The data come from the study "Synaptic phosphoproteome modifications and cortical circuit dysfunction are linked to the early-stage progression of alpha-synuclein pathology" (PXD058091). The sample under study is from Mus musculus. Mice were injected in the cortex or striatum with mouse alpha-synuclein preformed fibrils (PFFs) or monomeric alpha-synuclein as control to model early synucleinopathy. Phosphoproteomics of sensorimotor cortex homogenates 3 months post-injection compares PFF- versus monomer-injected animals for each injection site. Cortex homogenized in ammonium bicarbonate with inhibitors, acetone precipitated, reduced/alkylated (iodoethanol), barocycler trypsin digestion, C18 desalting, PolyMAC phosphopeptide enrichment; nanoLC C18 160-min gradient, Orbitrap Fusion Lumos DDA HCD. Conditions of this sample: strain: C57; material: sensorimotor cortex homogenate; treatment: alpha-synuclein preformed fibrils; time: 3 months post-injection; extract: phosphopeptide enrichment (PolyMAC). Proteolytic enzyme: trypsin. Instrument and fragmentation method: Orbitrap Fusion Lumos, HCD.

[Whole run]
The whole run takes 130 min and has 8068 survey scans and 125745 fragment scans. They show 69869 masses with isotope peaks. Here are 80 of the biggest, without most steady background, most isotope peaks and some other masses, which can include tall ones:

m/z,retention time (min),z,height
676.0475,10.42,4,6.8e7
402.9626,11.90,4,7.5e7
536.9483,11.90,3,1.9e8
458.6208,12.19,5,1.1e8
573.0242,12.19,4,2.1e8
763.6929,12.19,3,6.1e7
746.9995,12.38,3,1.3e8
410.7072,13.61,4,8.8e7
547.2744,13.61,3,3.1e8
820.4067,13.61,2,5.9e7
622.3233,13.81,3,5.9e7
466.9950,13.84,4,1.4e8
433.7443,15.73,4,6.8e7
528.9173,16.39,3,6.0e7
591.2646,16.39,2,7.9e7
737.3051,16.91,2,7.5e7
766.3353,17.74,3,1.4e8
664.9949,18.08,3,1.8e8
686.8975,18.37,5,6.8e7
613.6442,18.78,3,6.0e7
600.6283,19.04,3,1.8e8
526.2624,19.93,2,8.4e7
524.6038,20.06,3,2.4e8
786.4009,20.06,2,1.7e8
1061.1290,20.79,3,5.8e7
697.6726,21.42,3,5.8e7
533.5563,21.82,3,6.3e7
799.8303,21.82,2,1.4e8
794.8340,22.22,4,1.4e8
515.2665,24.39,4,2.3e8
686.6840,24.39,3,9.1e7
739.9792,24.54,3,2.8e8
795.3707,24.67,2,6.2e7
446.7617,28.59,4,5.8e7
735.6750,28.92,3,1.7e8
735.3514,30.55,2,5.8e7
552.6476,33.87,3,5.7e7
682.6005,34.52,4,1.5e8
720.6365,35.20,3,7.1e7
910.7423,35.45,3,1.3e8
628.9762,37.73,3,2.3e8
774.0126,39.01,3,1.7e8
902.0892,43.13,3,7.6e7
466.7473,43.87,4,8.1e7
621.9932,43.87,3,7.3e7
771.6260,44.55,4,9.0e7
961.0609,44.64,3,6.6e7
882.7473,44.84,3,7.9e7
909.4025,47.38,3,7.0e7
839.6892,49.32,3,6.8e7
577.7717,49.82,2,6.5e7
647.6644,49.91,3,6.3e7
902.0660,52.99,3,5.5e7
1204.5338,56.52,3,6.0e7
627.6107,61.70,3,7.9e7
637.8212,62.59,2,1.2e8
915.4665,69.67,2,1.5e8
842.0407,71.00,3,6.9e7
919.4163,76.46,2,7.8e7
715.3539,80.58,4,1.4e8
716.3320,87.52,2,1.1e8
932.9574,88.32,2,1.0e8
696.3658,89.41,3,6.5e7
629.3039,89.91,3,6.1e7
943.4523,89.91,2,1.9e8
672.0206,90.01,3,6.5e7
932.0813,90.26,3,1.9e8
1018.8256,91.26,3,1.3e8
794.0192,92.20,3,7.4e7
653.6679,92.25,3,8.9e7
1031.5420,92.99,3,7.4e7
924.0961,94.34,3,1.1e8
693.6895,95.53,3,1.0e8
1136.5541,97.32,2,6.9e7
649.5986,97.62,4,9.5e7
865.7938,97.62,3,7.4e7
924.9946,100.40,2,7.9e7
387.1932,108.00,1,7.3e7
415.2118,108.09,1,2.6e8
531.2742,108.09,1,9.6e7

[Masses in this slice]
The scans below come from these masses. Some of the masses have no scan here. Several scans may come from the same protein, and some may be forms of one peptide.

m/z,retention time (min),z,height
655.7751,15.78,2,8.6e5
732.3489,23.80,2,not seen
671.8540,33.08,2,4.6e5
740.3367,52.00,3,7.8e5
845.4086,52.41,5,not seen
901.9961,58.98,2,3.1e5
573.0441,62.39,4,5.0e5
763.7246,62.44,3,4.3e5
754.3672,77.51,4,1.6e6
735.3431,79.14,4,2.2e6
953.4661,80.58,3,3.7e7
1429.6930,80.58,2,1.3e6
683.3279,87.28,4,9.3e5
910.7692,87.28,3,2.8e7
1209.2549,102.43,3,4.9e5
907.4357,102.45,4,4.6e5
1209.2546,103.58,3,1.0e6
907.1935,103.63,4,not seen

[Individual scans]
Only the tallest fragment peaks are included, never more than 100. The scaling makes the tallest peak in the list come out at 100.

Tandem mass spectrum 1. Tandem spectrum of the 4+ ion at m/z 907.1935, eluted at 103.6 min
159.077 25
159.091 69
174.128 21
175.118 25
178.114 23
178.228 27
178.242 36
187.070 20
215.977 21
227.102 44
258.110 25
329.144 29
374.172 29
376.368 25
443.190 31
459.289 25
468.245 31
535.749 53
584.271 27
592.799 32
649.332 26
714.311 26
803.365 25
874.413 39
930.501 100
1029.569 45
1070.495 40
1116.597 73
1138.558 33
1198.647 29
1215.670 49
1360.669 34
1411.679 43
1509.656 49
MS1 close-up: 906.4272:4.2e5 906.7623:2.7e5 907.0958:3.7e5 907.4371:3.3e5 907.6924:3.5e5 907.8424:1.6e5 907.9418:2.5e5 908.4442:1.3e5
Annotated peaks:
- b_2, 159.077
- immonium W, 159.091
- int. PE, 227.102
- int. PEF, 374.172
- y_4, 459.289
- b_11-H3PO4(2+), 535.749
- y_8, 930.501
- y_9, 1029.569
- b_11-H3PO4, 1070.495
- y_10, 1116.597
- y_11-NH3, 1198.647
- y_11, 1215.670
- b_14-H3PO4, 1411.679
- b_14, 1509.656
Sequence: TGSES[Phospho]SRPNTALLDPSSPEFSAVVSVGDWLQAIK
Probability correct: 0.15
Also possible: TGS[Phospho]ESSRPNTALLDPSSPEFSAVVSVGDWLQAIK - 0.15; TGSESS[Phospho]RPNTALLDPSSPEFSAVVSVGDWLQAIK - 0.15; TGSESSRPNT[Phospho]ALLDPSSPEFSAVVSVGDWLQAIK - 0.05; something unlisted - 0.50
These differ only in where the modification sits.
From: Ephrin type-A receptor 4 (Epha4, Q03137), if the peptide is right

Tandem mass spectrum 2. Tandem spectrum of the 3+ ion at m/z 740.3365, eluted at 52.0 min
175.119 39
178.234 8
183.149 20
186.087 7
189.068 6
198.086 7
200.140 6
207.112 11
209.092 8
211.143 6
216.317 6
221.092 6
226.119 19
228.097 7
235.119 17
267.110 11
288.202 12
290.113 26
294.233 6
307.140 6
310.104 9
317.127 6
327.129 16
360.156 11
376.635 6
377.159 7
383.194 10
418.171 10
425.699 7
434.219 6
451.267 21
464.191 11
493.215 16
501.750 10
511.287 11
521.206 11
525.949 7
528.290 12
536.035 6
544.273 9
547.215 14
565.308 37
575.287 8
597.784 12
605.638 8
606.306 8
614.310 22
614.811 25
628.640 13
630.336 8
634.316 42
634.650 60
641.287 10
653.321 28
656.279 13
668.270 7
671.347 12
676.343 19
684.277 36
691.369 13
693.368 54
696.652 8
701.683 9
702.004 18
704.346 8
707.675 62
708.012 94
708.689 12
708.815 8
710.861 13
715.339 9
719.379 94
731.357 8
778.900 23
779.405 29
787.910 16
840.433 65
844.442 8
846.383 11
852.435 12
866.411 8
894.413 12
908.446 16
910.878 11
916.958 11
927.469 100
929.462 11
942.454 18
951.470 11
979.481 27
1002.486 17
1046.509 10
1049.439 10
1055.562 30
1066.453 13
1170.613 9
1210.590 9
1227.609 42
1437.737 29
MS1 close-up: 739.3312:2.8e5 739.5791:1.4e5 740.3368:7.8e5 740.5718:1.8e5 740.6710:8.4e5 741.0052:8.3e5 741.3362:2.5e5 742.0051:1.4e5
Annotated peaks:
- y_1, 175.119
- int. PI-CO, 183.149
- int. PI, 211.143
- b_2, 221.092
- int. HP, 235.119
- int. EH, 267.110
- y_2, 288.202
- b_3-H3PO4, 290.113
- int. PIGD, 383.194
- b_4-H3PO4, 418.171
- y_3, 451.267
- int. PIGDK, 511.287
- y_8(2+), 528.290
- b_5-H3PO4, 547.215
- y_4, 565.308
- b_11-H3PO4(2+), 597.784
- y_10(2+), 614.310
- y_10(2+) 13C, 614.811
- b_12-H3PO4(2+), 641.287
- y_5-NH3, 676.343
- b_6-H3PO4, 684.277
- y_5, 693.368
- parent-H3PO4(3+), 707.675
- parent-H3PO4(3+) 13C, 708.012
- y_12-NH3(2+), 710.861
- y_12(2+), 719.379
- y_13-H2O(2+), 778.900
- y_13-NH3(2+), 779.405
- y_13(2+), 787.910
- y_6, 840.433
- y_14(2+), 852.435
- b_8-H3PO4, 894.413
- y_7, 927.469
- y_17-H3PO4(2+), 979.481
- y_8, 1055.562
- b_10-H3PO4, 1066.453
- y_9, 1170.613
- y_10-NH3, 1210.590
- y_10, 1227.609
- y_12, 1437.737
Sequence: YGS[Phospho]QEHPIGDKSFQNYIR
Probability correct: 0.99
Also possible: none in contention
From: Ras GTPase-activating protein 3 (Rasa3, Q60790)

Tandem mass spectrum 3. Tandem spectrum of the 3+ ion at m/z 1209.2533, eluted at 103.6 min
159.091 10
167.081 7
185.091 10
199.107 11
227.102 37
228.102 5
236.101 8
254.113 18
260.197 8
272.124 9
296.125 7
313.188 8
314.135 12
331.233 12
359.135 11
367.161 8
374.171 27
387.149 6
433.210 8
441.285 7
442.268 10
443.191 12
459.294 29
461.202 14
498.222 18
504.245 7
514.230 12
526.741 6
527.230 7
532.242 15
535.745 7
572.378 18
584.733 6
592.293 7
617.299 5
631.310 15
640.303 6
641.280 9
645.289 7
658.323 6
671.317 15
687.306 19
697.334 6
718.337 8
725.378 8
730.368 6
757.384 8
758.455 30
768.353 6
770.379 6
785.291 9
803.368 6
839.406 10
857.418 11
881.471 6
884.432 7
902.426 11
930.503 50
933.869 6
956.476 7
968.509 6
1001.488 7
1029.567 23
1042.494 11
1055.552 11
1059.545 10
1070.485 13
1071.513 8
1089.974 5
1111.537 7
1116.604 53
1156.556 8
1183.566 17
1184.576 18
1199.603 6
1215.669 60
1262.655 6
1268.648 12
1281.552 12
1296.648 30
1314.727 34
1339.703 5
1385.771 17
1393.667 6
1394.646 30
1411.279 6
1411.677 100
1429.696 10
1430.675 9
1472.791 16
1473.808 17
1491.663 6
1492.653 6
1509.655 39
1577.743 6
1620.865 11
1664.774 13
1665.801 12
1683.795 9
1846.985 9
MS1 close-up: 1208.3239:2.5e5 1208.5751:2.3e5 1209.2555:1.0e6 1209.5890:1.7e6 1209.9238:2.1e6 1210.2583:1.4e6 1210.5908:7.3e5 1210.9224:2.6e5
Annotated peaks:
- immonium W, 159.091
- int. PS-H2O, 167.081
- int. PS, 185.091
- int. PE-CO, 199.107
- int. PE, 227.102
- b_3-H3PO4, 228.102
- int. PSS-H2O, 254.113
- y_2, 260.197
- int. PSS, 272.124
- int. SPE-H2O, 296.125
- int. LQA, 313.188
- int. SPE, 314.135
- y_3, 331.233
- int. GDW, 359.135
- int. PEF, 374.171
- int. DPSS, 387.149
- y_4-H2O, 441.285
- y_4-NH3, 442.268
- y_4, 459.294
- int. SPEF, 461.202
- int. PSSPE, 498.222
- int. PEFSA, 532.242
- b_11-H3PO4(2+), 535.745
- y_5, 572.378
- b_11(2+), 584.733
- b_12-H3PO4(2+), 592.293
- int. PEFSAV, 631.310
- b_12(2+), 641.280
- int. PSSPEF, 645.289
- b_7-H3PO4, 687.306
- y_6, 758.455
- b_7, 785.291
- y_8, 930.503
- y_9, 1029.567
- b_11-H3PO4, 1070.485
- y_10, 1116.604
- y_32(3+), 1156.556
- b_12-H3PO4, 1183.566
- b_12-H3PO4 13C, 1184.576
- y_11, 1215.669
- b_12, 1281.552
- b_13-H3PO4, 1296.648
- y_12, 1314.727
- y_13, 1385.771
- b_13, 1394.646
- b_14-H3PO4, 1411.677
- y_14, 1472.791
- b_14-H2O, 1491.663
- b_14-NH3, 1492.653
- b_14, 1509.655
- b_32(2+), 1683.795
Sequence: TGS[Phospho]ESSRPNTALLDPSSPEFSAVVSVGDWLQAIK
Probability correct: 0.35
Also possible: TGSES[Phospho]SRPNTALLDPSSPEFSAVVSVGDWLQAIK - 0.25; TGSESS[Phospho]RPNTALLDPSSPEFSAVVSVGDWLQAIK - 0.20; T[Phospho]GSESSRPNTALLDPSSPEFSAVVSVGDWLQAIK - 0.15
These differ only in where the modification sits.
From: Ephrin type-A receptor 4 (Epha4, Q03137)

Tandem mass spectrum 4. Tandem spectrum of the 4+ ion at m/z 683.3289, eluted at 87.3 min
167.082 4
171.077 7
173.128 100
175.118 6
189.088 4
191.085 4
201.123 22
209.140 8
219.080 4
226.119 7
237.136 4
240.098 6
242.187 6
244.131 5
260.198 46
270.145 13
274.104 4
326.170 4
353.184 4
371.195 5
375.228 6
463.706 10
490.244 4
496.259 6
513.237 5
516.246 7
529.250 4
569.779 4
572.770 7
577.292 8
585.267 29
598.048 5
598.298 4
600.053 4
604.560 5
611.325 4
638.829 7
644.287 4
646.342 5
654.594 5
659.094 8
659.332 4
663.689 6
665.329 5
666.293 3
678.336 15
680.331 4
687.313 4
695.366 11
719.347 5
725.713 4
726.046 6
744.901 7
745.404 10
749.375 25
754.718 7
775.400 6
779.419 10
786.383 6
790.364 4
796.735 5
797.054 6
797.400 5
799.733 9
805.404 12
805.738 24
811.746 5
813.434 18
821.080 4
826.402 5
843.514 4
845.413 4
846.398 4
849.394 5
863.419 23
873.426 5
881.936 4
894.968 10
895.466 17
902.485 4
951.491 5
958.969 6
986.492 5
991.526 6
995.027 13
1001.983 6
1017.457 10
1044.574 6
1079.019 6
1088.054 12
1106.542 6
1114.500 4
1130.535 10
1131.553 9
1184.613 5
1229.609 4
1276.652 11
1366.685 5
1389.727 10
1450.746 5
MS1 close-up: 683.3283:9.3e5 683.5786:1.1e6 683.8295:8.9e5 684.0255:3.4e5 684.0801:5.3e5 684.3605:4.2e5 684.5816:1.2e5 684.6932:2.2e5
Annotated peaks:
- int. TS-H2O, 171.077
- a_2, 173.128
- int. TS, 189.088
- b_2, 201.123
- int. HV-CO, 209.140
- int. HV, 237.136
- y_2-H2O, 242.187
- int. DK, 244.131
- y_2, 260.198
- b_3-H3PO4, 270.145
- int. SGE, 274.104
- b_4-H3PO4, 371.195
- y_3, 375.228
- y_4, 490.244
- y_9(2+), 496.259
- b_11-H3PO4(2+), 572.770
- y_5, 577.292
- y_12(2+), 638.829
- b_7-H3PO4, 644.287
- y_18(3+), 663.689
- y_6, 678.336
- y_13(2+), 695.366
- y_20(3+), 725.713
- y_20(3+) 13C, 726.046
- y_14(2+), 744.901
- y_14(2+) 13C, 745.404
- y_7, 749.375
- y_21(3+), 754.718
- y_15(2+), 813.434
- y_8-H2O, 845.413
- y_8-NH3, 846.398
- y_8, 863.419
- y_16(2+), 894.968
- y_16(2+) 13C, 895.466
- y_17(2+), 951.491
- y_18-NH3(2+), 986.492
- y_9, 991.526
- y_18(2+), 995.027
- y_20(2+), 1088.054
- y_10, 1106.542
- y_21(2+), 1131.553
- y_12, 1276.652
- y_13, 1389.727
Sequence: SLS[Phospho]TSGESLYHVLGLDKNATSDDIK
Probability correct: 0.70
Also possible: SLSTS[Phospho]GESLYHVLGLDKNATSDDIK - 0.15; SLST[Phospho]SGESLYHVLGLDKNATSDDIK - 0.10
These differ only in where the modification sits.
From: DnaJ homolog subfamily C member 5 (Dnajc5, P60904)

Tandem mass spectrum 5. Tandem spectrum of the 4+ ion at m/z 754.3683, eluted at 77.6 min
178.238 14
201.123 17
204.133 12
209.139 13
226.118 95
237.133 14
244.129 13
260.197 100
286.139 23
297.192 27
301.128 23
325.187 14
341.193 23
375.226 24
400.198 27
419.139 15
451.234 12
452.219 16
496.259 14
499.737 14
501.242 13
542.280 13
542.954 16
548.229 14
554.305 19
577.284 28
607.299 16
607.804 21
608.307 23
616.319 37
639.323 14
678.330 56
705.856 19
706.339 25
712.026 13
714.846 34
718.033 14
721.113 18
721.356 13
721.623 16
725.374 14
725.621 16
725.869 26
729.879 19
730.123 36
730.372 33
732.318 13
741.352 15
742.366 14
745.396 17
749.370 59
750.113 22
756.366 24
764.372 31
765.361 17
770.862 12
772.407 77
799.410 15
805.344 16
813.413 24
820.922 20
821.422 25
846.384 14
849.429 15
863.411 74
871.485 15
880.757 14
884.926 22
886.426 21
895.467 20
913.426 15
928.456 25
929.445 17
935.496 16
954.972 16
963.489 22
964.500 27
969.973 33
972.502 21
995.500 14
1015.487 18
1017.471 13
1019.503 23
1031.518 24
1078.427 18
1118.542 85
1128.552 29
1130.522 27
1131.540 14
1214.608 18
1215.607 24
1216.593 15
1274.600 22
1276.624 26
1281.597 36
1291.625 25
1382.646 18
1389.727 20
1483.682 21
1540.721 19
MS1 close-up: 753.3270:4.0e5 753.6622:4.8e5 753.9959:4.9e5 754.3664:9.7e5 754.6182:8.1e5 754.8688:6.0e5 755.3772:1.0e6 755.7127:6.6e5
Annotated peaks:
- y_2, 260.197
- int. GLD, 286.139
- y_3, 375.226
- int. YHV, 400.198
- int. TSDD, 419.139
- y_9(2+), 496.259
- b_4-NH3, 548.229
- b_5-H3PO4, 554.305
- y_5, 577.284
- y_6, 678.330
- b_13-H3PO4(2+), 714.846
- b_19(3+), 718.033
- parent-H3PO4(4+), 729.879
- y_7, 749.370
- parent-NH3(4+), 750.113
- b_14-H3PO4(2+), 764.372
- b_8-H3PO4, 799.410
- y_15(2+), 813.413
- b_15-H3PO4(2+), 820.922
- b_15-H3PO4(2+) 13C, 821.422
- y_8-NH3, 846.384
- b_16-H3PO4(2+), 849.429
- y_8, 863.411
- b_24(3+), 880.757
- b_9-H3PO4, 928.456
- b_17(2+), 954.972
- b_18-H3PO4(2+), 963.489
- b_10-H3PO4, 1015.487
- b_11-H3PO4, 1128.552
- y_23-H2O(2+), 1216.593
- y_12, 1276.624
- b_12-H3PO4, 1291.625
- y_13, 1389.727
Sequence: QRS[Phospho]LSTSGESLYHVLGLDKNATSDDIK
Probability correct: 0.50
Also possible: QRSLS[Phospho]TSGESLYHVLGLDKNATSDDIK - 0.30; QRSLSTS[Phospho]GESLYHVLGLDKNATSDDIK - 0.10; QRSLST[Phospho]SGESLYHVLGLDKNATSDDIK - 0.05
These differ only in where the modification sits.
From: DnaJ homolog subfamily C member 5 (Dnajc5, P60904)

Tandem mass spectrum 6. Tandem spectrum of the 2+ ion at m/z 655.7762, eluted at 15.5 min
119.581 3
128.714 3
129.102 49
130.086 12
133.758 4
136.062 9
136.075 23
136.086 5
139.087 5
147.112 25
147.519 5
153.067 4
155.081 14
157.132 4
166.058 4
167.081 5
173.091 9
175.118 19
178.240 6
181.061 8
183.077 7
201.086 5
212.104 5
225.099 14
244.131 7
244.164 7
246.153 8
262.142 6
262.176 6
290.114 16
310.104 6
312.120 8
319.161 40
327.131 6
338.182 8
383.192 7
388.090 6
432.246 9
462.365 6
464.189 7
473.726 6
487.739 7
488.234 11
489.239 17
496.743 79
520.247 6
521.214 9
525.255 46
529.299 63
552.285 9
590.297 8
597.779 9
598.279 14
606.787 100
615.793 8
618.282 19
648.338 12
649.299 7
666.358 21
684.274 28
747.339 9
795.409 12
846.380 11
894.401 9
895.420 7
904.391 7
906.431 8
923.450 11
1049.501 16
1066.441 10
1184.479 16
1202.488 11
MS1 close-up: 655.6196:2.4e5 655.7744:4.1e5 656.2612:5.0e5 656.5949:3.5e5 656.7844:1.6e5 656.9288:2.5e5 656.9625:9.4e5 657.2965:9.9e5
Relative to scan 2, the neutral mass is about 908.45 Da lighter. Shifted by that mass: scan 2's y_8 to 147.112 (y_1 here), y_10 to 319.161 (y_3 here), y_12 to 529.299 (y_5 here).
Annotated peaks:
- y_1-H2O, 129.102
- y_1-NH3, 130.086
- immonium Y, 136.075
- y_1, 147.112
- y_2-H2O, 244.131
- y_2, 262.142
- b_3-H3PO4, 290.114
- y_3, 319.161
- int. PIGD, 383.192
- b_3, 388.090
- y_4, 432.246
- y_9-H3PO4(2+), 496.743
- y_10-H3PO4(2+), 525.255
- y_5, 529.299
- parent-H3PO4(2+), 606.787
- y_6-H2O, 648.338
- y_6, 666.358
- b_6-H3PO4, 684.274
- y_7, 795.409
- b_8-H3PO4, 894.401
- y_8-NH3, 906.431
- y_8, 923.450
- y_10-H3PO4, 1049.501
- b_10-H3PO4, 1066.441
Sequence: YGS[Phospho]QEHPIGDK
Probability correct: 0.99
Also possible: none in contention
From: Ras GTPase-activating protein 3 (Rasa3, Q60790)

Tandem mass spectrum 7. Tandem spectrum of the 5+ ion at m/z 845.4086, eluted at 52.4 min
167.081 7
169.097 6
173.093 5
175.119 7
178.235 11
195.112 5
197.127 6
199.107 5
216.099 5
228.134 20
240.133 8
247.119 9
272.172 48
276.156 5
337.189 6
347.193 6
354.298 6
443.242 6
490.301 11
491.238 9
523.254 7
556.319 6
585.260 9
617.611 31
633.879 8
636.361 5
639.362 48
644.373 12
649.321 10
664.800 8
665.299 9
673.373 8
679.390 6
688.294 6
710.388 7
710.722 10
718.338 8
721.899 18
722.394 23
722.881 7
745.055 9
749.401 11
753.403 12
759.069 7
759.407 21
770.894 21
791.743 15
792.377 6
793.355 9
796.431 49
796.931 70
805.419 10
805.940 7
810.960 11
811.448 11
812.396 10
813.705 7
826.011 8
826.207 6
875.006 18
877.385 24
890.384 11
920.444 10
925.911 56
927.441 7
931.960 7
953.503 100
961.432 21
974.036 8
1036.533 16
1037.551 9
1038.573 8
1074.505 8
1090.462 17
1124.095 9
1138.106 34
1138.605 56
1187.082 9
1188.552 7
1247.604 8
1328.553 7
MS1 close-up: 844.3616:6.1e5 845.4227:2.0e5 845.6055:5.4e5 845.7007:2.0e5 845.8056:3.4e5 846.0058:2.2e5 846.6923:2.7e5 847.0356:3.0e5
Annotated peaks:
- int. PAA, 240.133
- y_2, 276.156
- int. PPAA, 337.189
- y_3, 347.193
- int. PPAAAD, 523.254
- y_17(3+), 585.260
- y_18(3+), 617.611
- b_11(2+), 633.879
- y_12(2+), 664.800
- y_12(2+) 13C, 665.299
- y_6, 718.338
- b_20(3+), 791.743
- b_14(2+), 810.960
- b_15(2+), 875.006
- y_17(2+), 877.385
- y_8, 890.384
- y_18(2+), 925.911
- y_9, 961.432
- b_17-H3PO4(2+), 974.036
- y_10, 1090.462
- b_20-H3PO4(2+), 1138.106
- b_20-H3PO4(2+) 13C, 1138.605
- b_20(2+), 1187.082
Sequence: LGVSIREELLRPQEKS[Phospho]EQAEPPAAADTHEAGDQNEAEK
Probability correct: 0.85
Also possible: LGVS[Phospho]IREELLRPQEKSEQAEPPAAADTHEAGDQNEAEK - 0.05
These differ only in where the modification sits.
From: Na(+)/H(+) exchange regulatory cofactor NHE-RF1 (Nherf1, P70441)

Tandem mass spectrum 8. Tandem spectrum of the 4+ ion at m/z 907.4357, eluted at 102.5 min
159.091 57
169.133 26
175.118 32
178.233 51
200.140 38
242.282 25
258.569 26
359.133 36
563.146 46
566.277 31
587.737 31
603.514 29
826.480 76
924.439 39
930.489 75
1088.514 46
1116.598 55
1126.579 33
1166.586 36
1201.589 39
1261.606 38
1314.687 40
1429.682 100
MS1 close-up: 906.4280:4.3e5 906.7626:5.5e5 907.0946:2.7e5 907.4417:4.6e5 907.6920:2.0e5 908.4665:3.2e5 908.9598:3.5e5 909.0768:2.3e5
Annotated peaks:
- immonium W, 159.091
- int. GDW, 359.133
- y_8, 930.489
- b_11, 1088.514
- y_10, 1116.598
- b_12, 1201.589
- b_13, 1314.687
- b_14, 1429.682
Sequence: TGSESSRPNTALLDPSS[Phospho]PEFSAVVSVGDWLQAIK at M+1
Probability correct: 0.40
Also possible: TGSESSRPNTALLDPS[Phospho]SPEFSAVVSVGDWLQAIK at M+1 - 0.10; TGSESSRPNTALLDPSSPEFS[Phospho]AVVSVGDWLQAIK at M+1 - 0.10; something unlisted - 0.40
These differ only in where the modification sits.
From: Ephrin type-A receptor 4 (Epha4, Q03137), if the peptide is right

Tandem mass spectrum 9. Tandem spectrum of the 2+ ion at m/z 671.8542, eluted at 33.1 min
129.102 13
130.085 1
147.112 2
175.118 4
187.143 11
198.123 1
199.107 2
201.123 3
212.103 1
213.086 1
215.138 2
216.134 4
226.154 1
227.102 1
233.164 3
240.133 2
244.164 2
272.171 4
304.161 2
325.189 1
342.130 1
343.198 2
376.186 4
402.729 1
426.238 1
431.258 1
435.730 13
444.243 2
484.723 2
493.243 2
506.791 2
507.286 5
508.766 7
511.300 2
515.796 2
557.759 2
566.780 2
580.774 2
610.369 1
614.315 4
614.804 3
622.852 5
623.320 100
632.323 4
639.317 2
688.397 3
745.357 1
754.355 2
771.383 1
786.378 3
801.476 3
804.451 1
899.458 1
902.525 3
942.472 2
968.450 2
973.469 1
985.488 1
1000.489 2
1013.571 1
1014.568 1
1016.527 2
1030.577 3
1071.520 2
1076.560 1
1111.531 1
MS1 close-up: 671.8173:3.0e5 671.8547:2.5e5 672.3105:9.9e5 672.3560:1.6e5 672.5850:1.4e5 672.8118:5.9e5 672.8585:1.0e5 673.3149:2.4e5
Annotated peaks:
- y_1-H2O, 129.102
- y_1-NH3, 130.085
- y_1, 147.112
- a_2, 187.143
- b_2, 215.138
- y_2-H3PO4, 216.134
- b_3-H2O, 325.189
- b_3, 343.198
- b_4-H2O, 426.238
- y_4-H3PO4, 431.258
- b_4, 444.243
- b_10-NH3(2+), 506.791
- y_10-H3PO4(2+), 515.796
- y_7-H3PO4, 688.397
- y_7, 786.378
- y_8-H3PO4, 801.476
- y_8, 899.458
- y_9-H3PO4, 902.525
- y_10-H3PO4, 1030.577
- y_10-NH3, 1111.531
Sequence: TIQTLGSLSKS[Phospho]K
Probability correct: 0.75
Also possible: TIQTLGS[Phospho]LSKSK - 0.10; TIQTLGSLS[Phospho]KSK - 0.10
These differ only in where the modification sits.
From: Ras GTPase-activating protein 3 (Rasa3, Q60790)

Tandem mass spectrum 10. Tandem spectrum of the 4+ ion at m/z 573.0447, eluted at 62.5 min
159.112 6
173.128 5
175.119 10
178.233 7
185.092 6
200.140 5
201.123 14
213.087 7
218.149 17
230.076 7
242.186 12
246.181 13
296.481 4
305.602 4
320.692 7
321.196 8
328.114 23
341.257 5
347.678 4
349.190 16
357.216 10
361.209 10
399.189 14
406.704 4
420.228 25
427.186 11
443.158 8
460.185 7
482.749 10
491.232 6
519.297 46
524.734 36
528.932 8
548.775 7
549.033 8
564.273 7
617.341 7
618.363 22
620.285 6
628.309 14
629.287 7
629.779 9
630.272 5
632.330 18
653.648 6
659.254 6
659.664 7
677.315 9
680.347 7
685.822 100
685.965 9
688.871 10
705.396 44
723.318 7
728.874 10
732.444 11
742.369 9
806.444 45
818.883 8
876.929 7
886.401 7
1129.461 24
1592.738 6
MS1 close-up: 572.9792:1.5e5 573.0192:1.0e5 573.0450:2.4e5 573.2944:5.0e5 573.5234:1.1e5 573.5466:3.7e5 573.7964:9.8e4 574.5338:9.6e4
Annotated peaks:
- y_2-H2O, 200.140
- y_2-NH3, 201.123
- y_2, 218.149
- b_2, 242.186
- b_3, 341.257
- y_3, 349.190
- int. KVE, 357.216
- y_4, 420.228
- b_8(2+), 482.749
- y_5, 519.297
- b_13(3+), 528.932
- b_9(2+), 564.273
- y_6, 618.363
- b_10(2+), 628.309
- b_11-NH3(2+), 677.315
- b_11(2+), 685.822
- y_7, 705.396
- b_12(2+), 742.369
- y_8, 806.444
- b_15-H2O(2+), 876.929
Sequence: IKVENQHDYQDITSVVAMAK
Probability correct: 0.99
Also possible: none in contention
From: Synapsin-3 (Syn3, Q8JZP2)

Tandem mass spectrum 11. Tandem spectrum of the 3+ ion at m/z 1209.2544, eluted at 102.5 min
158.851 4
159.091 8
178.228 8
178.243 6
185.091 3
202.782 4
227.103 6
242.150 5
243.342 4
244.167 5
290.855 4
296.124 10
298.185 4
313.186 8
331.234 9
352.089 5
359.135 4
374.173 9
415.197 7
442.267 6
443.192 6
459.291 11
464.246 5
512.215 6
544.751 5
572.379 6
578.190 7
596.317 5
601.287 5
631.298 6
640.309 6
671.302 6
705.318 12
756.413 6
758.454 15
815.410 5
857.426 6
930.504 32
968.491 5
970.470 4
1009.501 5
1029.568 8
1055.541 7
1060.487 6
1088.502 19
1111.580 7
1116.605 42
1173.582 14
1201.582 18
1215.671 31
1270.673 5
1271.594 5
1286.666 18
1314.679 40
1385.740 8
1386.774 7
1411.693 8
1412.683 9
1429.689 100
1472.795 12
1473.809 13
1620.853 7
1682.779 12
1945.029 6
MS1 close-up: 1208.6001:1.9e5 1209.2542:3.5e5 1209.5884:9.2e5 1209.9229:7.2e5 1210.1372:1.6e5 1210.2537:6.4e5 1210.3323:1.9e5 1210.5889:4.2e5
Annotated peaks:
- immonium W, 159.091
- int. PS, 185.091
- int. PE, 227.103
- int. LQ, 242.150
- int. LQA, 313.186
- y_3, 331.234
- int. PSS[Phospho], 352.089
- int. GDW, 359.135
- int. PEF, 374.173
- int. DWL, 415.197
- y_4-NH3, 442.267
- y_4, 459.291
- b_11(2+), 544.751
- y_5, 572.379
- b_12(2+), 601.287
- b_7, 705.318
- y_6, 758.454
- y_8, 930.504
- y_9, 1029.568
- b_11, 1088.502
- y_10, 1116.605
- a_12, 1173.582
- b_12, 1201.582
- y_11, 1215.671
- a_13, 1286.666
- b_13, 1314.679
- b_14-H2O, 1411.693
- y_26(2+), 1412.683
- b_14, 1429.689
- y_14, 1472.795
- y_14 13C, 1473.809
- b_17-H3PO4, 1682.779
Sequence: TGSESSRPNTALLDPSS[Phospho]PEFSAVVSVGDWLQAIK
Probability correct: 0.70
Also possible: TGSESSRPNTALLDPS[Phospho]SPEFSAVVSVGDWLQAIK - 0.15; something unlisted - 0.15
These differ only in where the modification sits.
From: Ephrin type-A receptor 4 (Epha4, Q03137)

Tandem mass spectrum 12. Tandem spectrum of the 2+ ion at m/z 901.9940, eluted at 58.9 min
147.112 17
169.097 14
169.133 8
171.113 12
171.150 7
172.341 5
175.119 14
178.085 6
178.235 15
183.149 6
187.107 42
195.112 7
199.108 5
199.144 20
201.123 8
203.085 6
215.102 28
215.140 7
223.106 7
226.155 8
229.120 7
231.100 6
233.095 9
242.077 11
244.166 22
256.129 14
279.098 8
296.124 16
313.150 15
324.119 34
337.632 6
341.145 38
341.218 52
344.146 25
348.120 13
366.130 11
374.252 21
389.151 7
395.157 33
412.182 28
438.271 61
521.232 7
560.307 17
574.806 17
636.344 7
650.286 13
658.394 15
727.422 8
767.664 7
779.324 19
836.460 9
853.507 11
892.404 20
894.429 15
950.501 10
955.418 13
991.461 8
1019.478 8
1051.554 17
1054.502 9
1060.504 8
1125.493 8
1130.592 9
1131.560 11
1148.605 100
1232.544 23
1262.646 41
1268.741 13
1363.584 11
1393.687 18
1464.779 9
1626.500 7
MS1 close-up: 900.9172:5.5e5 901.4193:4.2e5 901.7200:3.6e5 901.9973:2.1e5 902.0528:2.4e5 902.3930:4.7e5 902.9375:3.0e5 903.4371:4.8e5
Annotated peaks:
- y_1, 147.112
- a_2, 171.150
- b_2, 199.144
- y_2-H2O, 226.155
- y_2, 244.166
- y_3, 341.218
- y_4, 438.271
- y_11, 1262.646
Sequence: VVITQS[Phospho]PGKYVLPPPK
Probability correct: 0.45
Also possible: VVITQSPGKY[Phospho]VLPPPK - 0.40; something unlisted - 0.15
These differ only in where the modification sits.
From: Transmembrane protein 185A (Tmem185a, A2AF53)

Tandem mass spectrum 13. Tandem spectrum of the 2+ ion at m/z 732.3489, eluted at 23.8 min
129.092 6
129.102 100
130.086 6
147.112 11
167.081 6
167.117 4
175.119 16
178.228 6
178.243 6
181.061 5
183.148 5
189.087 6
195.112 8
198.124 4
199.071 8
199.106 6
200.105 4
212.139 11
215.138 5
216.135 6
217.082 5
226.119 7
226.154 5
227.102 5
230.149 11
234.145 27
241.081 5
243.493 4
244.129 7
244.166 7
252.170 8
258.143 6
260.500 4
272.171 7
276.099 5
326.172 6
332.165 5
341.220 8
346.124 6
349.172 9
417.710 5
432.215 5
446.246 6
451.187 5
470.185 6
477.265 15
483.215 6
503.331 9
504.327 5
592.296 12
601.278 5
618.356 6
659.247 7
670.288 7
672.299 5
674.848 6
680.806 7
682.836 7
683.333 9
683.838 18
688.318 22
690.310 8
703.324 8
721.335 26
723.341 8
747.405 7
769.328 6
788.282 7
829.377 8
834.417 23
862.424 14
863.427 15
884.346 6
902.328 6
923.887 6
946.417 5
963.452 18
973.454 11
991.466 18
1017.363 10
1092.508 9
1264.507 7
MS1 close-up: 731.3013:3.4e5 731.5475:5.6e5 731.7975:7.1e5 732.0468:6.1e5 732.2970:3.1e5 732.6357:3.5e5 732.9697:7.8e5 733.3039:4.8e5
Annotated peaks:
- y_1, 175.119
- a_2, 230.149
- b_2, 258.143
- y_6(2+), 417.710
- b_4-H2O, 483.215
- y_5-H2O, 703.324
- y_5, 721.335
- parent-H2O(2+), 723.341
- y_6, 834.417
- y_7-NH3, 946.417
- y_7, 963.452
- y_8, 1092.508
Sequence: KENEELNERM[Oxidation]R
Probability correct: 0.99
Also possible: none in contention
From: Rho-associated protein kinase 1 (Rock1, P70335)

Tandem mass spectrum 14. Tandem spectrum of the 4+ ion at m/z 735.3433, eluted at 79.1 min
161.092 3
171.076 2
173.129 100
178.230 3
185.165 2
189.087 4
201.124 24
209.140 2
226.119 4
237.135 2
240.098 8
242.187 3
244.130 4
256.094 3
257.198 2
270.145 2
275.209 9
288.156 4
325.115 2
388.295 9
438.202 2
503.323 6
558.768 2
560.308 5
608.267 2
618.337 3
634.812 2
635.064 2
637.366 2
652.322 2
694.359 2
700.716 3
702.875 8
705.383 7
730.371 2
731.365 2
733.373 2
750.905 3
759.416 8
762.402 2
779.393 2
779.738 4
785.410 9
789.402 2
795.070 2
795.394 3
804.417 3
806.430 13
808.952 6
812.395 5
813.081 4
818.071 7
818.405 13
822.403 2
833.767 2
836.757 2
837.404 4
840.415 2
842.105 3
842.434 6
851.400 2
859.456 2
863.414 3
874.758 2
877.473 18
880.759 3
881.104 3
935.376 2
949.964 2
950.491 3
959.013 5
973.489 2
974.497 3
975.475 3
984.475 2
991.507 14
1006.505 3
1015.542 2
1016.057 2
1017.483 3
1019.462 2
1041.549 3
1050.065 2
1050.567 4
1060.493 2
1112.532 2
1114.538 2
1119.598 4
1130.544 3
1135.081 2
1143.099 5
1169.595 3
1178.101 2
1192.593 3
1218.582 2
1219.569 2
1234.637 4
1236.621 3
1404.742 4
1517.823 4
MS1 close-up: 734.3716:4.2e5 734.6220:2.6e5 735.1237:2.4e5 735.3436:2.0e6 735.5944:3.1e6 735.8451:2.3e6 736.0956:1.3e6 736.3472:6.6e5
Annotated peaks:
- int. ST-CO, 161.092
- int. ST-H2O, 171.076
- a_2, 173.129
- int. ST, 189.087
- b_2, 201.124
- int. HV-CO, 209.140
- int. HV, 237.135
- int. IK, 242.187
- int. DK, 244.130
- y_2-H2O, 257.198
- b_3-H2O, 270.145
- y_2, 275.209
- b_3, 288.156
- y_3, 388.295
- y_4, 503.323
- y_10(2+), 560.308
- y_13-NH3(2+), 694.359
- y_13(2+), 702.875
- y_6, 705.383
- y_14-NH3(2+), 750.905
- y_14(2+), 759.416
- y_7-NH3, 789.402
- y_21(3+), 795.070
- y_7, 806.430
- y_15(2+), 808.952
- y_8-H2O, 859.456
- y_8, 877.473
- y_17-NH3(2+), 950.491
- y_17(2+), 959.013
- y_9-H2O, 973.489
- y_9-NH3, 974.497
- y_9, 991.507
- y_19-H3PO4(2+), 1050.065
- y_19-H3PO4(2+) 13C, 1050.567
- y_10, 1119.598
- y_21-H3PO4(2+), 1143.099
- y_11, 1234.637
- y_13, 1404.742
- y_14, 1517.823
Sequence: SLSTS[Phospho]GES[Phospho]LYHVLGLDKNATSDDIKK
Probability correct: 0.60
Also possible: SLST[Phospho]SGES[Phospho]LYHVLGLDKNATSDDIKK - 0.25; SLS[Phospho]TSGES[Phospho]LYHVLGLDKNATSDDIKK - 0.10
These differ only in where the modification sits.
From: DnaJ homolog subfamily C member 5 (Dnajc5, P60904)

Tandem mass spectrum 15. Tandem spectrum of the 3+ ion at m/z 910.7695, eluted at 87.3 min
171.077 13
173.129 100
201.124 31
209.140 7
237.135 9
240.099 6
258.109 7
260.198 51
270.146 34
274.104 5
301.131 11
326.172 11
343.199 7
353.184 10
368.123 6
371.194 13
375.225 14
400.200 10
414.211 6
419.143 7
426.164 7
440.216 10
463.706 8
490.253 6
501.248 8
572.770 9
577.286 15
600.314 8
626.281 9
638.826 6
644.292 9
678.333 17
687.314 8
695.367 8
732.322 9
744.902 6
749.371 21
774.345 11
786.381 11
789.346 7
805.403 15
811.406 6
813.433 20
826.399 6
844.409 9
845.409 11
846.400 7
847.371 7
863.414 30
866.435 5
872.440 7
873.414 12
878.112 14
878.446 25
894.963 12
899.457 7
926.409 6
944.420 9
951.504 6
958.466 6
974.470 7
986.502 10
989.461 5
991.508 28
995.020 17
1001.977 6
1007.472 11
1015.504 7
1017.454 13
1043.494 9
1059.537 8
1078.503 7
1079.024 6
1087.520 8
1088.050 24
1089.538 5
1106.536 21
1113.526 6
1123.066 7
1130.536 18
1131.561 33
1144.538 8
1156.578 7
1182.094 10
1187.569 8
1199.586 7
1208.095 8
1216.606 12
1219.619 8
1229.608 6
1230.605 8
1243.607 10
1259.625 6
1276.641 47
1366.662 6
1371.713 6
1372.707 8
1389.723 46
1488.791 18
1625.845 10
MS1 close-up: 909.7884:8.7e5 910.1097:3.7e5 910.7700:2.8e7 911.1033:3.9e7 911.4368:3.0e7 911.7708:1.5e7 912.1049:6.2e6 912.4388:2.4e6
Annotated peaks:
- a_2, 173.129
- b_2, 201.124
- int. HV-CO, 209.140
- int. HV, 237.135
- y_2, 260.198
- b_3-H3PO4, 270.146
- int. SGE, 274.104
- int. YH, 301.131
- b_3, 368.123
- b_4-H3PO4, 371.194
- y_3, 375.225
- int. YHV, 400.200
- int. TSDD, 419.143
- y_4, 490.253
- int. SLYH, 501.248
- b_11-H3PO4(2+), 572.770
- y_5, 577.286
- y_12(2+), 638.826
- b_7-H3PO4, 644.292
- y_6, 678.333
- y_13(2+), 695.367
- y_14(2+), 744.902
- y_7, 749.371
- y_15(2+), 813.433
- b_9-H3PO4, 844.409
- y_8-H2O, 845.409
- y_8, 863.414
- parent-H3PO4(3+), 878.112
- parent-H3PO4(3+) 13C, 878.446
- y_16(2+), 894.963
- y_17(2+), 951.504
- y_18-NH3(2+), 986.502
- y_9, 991.508
- y_18(2+), 995.020
- b_10-H3PO4, 1007.472
- y_19(2+), 1059.537
- y_20(2+), 1088.050
- y_10, 1106.536
- y_21-NH3(2+), 1123.066
- y_21(2+), 1131.561
- b_11-H3PO4, 1144.538
- y_22(2+), 1182.094
- y_23-H3PO4(2+), 1216.606
- y_11, 1219.619
- b_12-H3PO4, 1243.607
- y_12-NH3, 1259.625
- y_12, 1276.641
- y_13-H2O, 1371.713
- y_13-NH3, 1372.707
- y_13, 1389.723
- y_14, 1488.791
- y_15, 1625.845
Sequence: SLS[Phospho]TSGESLYHVLGLDKNATSDDIK
Probability correct: 0.98
Also possible: none in contention
From: DnaJ homolog subfamily C member 5 (Dnajc5, P60904)

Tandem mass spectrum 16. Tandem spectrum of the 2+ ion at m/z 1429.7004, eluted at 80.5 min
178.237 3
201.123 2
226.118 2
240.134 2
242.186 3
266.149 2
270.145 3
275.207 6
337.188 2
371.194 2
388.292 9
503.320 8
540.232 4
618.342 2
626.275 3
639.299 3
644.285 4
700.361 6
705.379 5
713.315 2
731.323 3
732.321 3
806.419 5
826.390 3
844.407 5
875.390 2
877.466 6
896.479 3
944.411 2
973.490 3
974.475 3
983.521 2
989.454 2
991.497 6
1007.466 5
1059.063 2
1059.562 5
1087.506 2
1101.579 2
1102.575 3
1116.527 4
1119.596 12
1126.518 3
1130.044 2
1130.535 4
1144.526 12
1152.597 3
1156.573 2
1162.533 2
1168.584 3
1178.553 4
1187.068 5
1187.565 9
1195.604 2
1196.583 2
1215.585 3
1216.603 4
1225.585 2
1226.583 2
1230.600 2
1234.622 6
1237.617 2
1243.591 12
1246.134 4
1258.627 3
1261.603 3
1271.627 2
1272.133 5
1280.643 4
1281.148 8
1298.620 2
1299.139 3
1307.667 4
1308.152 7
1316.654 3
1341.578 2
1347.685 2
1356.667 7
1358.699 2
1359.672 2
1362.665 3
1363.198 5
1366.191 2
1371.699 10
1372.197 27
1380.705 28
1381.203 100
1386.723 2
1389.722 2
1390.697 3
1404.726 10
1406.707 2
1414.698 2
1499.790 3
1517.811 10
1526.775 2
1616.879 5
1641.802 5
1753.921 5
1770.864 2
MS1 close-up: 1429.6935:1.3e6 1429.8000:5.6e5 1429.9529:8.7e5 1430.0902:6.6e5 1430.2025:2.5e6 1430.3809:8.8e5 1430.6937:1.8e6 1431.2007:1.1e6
Against scan 15, this peptide measures about 128.10 Da heavier. The peaks in common include scan 15's b_2. Shifted by that mass: that scan's y_2 to 388.292 (y_3 here), y_3 to 503.320 (y_4 here), y_4 to 618.342 (y_5 here), y_5 to 705.379 (y_6 here), y_6 to 806.419 (y_7 here).
Annotated peaks:
- b_2, 201.123
- int. IK, 242.186
- b_3-H3PO4, 270.145
- y_2, 275.207
- b_4-H3PO4, 371.194
- y_3, 388.292
- y_4, 503.320
- y_5, 618.342
- b_7-H3PO4, 644.285
- y_6, 705.379
- b_8-H3PO4, 731.323
- y_7, 806.419
- b_9-H3PO4, 844.407
- y_8, 877.466
- y_9-H2O, 973.490
- y_9-NH3, 974.475
- y_9, 991.497
- b_10-H3PO4, 1007.466
- y_19(2+), 1059.063
- y_10-H2O, 1101.579
- y_10-NH3, 1102.575
- y_10, 1119.596
- b_11-H3PO4, 1144.526
- b_22(2+), 1178.553
- b_23-H3PO4(2+), 1187.068
- b_23-H3PO4(2+) 13C, 1187.565
- y_22(2+), 1195.604
- y_11-H2O, 1216.603
- y_11, 1234.622
- y_23-NH3(2+), 1237.617
- b_12-H3PO4, 1243.591
- y_23(2+), 1246.134
- y_24-H3PO4(2+), 1280.643
- y_24-H3PO4(2+) 13C, 1281.148
- b_25-H3PO4(2+), 1307.667
- b_12, 1341.578
- y_12, 1347.685
- b_25(2+), 1356.667
- parent-H3PO4(2+), 1380.705
- y_13-H2O, 1386.723
- y_13, 1404.726
- y_14-H2O, 1499.790
- y_14, 1517.811
- b_15-H3PO4, 1526.775
- y_15, 1616.879
- b_16-H3PO4, 1641.802
- y_16, 1753.921
Sequence: SLS[Phospho]TSGESLYHVLGLDKNATSDDIKK
Probability correct: 0.90
Also possible: SLST[Phospho]SGESLYHVLGLDKNATSDDIKK - 0.05
These differ only in where the modification sits.
From: DnaJ homolog subfamily C member 5 (Dnajc5, P60904)

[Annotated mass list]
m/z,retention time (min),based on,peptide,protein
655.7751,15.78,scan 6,YGS[Phospho]QEHPIGDK,Rasa3
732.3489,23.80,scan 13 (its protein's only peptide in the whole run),KENEELNERM[Oxidation]R,Rock1 (rests on one peptide)
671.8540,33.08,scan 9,TIQTLGSLSKS[Phospho]K (site uncertain),Rasa3
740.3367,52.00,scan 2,YGS[Phospho]QEHPIGDKSFQNYIR,Rasa3
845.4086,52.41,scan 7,LGVSIREELLRPQEKS[Phospho]EQAEPPAAADTHEAGDQNEAEK (site uncertain),Nherf1
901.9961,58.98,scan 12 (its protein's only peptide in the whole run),VVITQS[Phospho]PGKYVLPPPK (site uncertain),Tmem185a (rests on one peptide)
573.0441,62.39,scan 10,IKVENQHDYQDITSVVAMAK,Syn3
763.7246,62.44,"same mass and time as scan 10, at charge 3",IKVENQHDYQDITSVVAMAK,Syn3
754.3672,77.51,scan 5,QRS[Phospho]LSTSGESLYHVLGLDKNATSDDIK (site uncertain),Dnajc5
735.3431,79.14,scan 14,SLSTS[Phospho]GES[Phospho]LYHVLGLDKNATSDDIKK (site uncertain),Dnajc5
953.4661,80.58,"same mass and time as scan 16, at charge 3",SLS[Phospho]TSGESLYHVLGLDKNATSDDIKK (site uncertain),Dnajc5
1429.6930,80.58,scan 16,SLS[Phospho]TSGESLYHVLGLDKNATSDDIKK (site uncertain),Dnajc5
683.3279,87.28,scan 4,SLS[Phospho]TSGESLYHVLGLDKNATSDDIK (site uncertain),Dnajc5
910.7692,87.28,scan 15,SLS[Phospho]TSGESLYHVLGLDKNATSDDIK,Dnajc5
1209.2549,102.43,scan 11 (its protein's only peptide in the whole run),TGSESSRPNTALLDPSS[Phospho]PEFSAVVSVGDWLQAIK (site uncertain),Epha4 (rests on one peptide)
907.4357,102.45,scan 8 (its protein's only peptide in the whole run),TGSESSRPNTALLDPSS[Phospho]PEFSAVVSVGDWLQAIK at M+1 (only a guess),"Epha4, if the peptide is right (rests on one peptide)"
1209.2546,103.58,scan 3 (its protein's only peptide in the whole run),TGS[Phospho]ESSRPNTALLDPSSPEFSAVVSVGDWLQAIK (site uncertain),Epha4 (rests on one peptide)
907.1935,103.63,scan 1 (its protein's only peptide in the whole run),TGSES[Phospho]SRPNTALLDPSSPEFSAVVSVGDWLQAIK (only a guess),"Epha4, if the peptide is right (rests on one peptide)"

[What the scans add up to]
- Scans 2, 6 and 9: 3 peptides of Ras GTPase-activating protein 3 (Rasa3, Q60790). These scans cover residues 518-529 and 807-824 of its 834 residues.
- Scans 4, 5, 14, 15 and 16: 3 peptides of DnaJ homolog subfamily C member 5 (Dnajc5, P60904). These scans cover residues 6-33 of its 198 residues.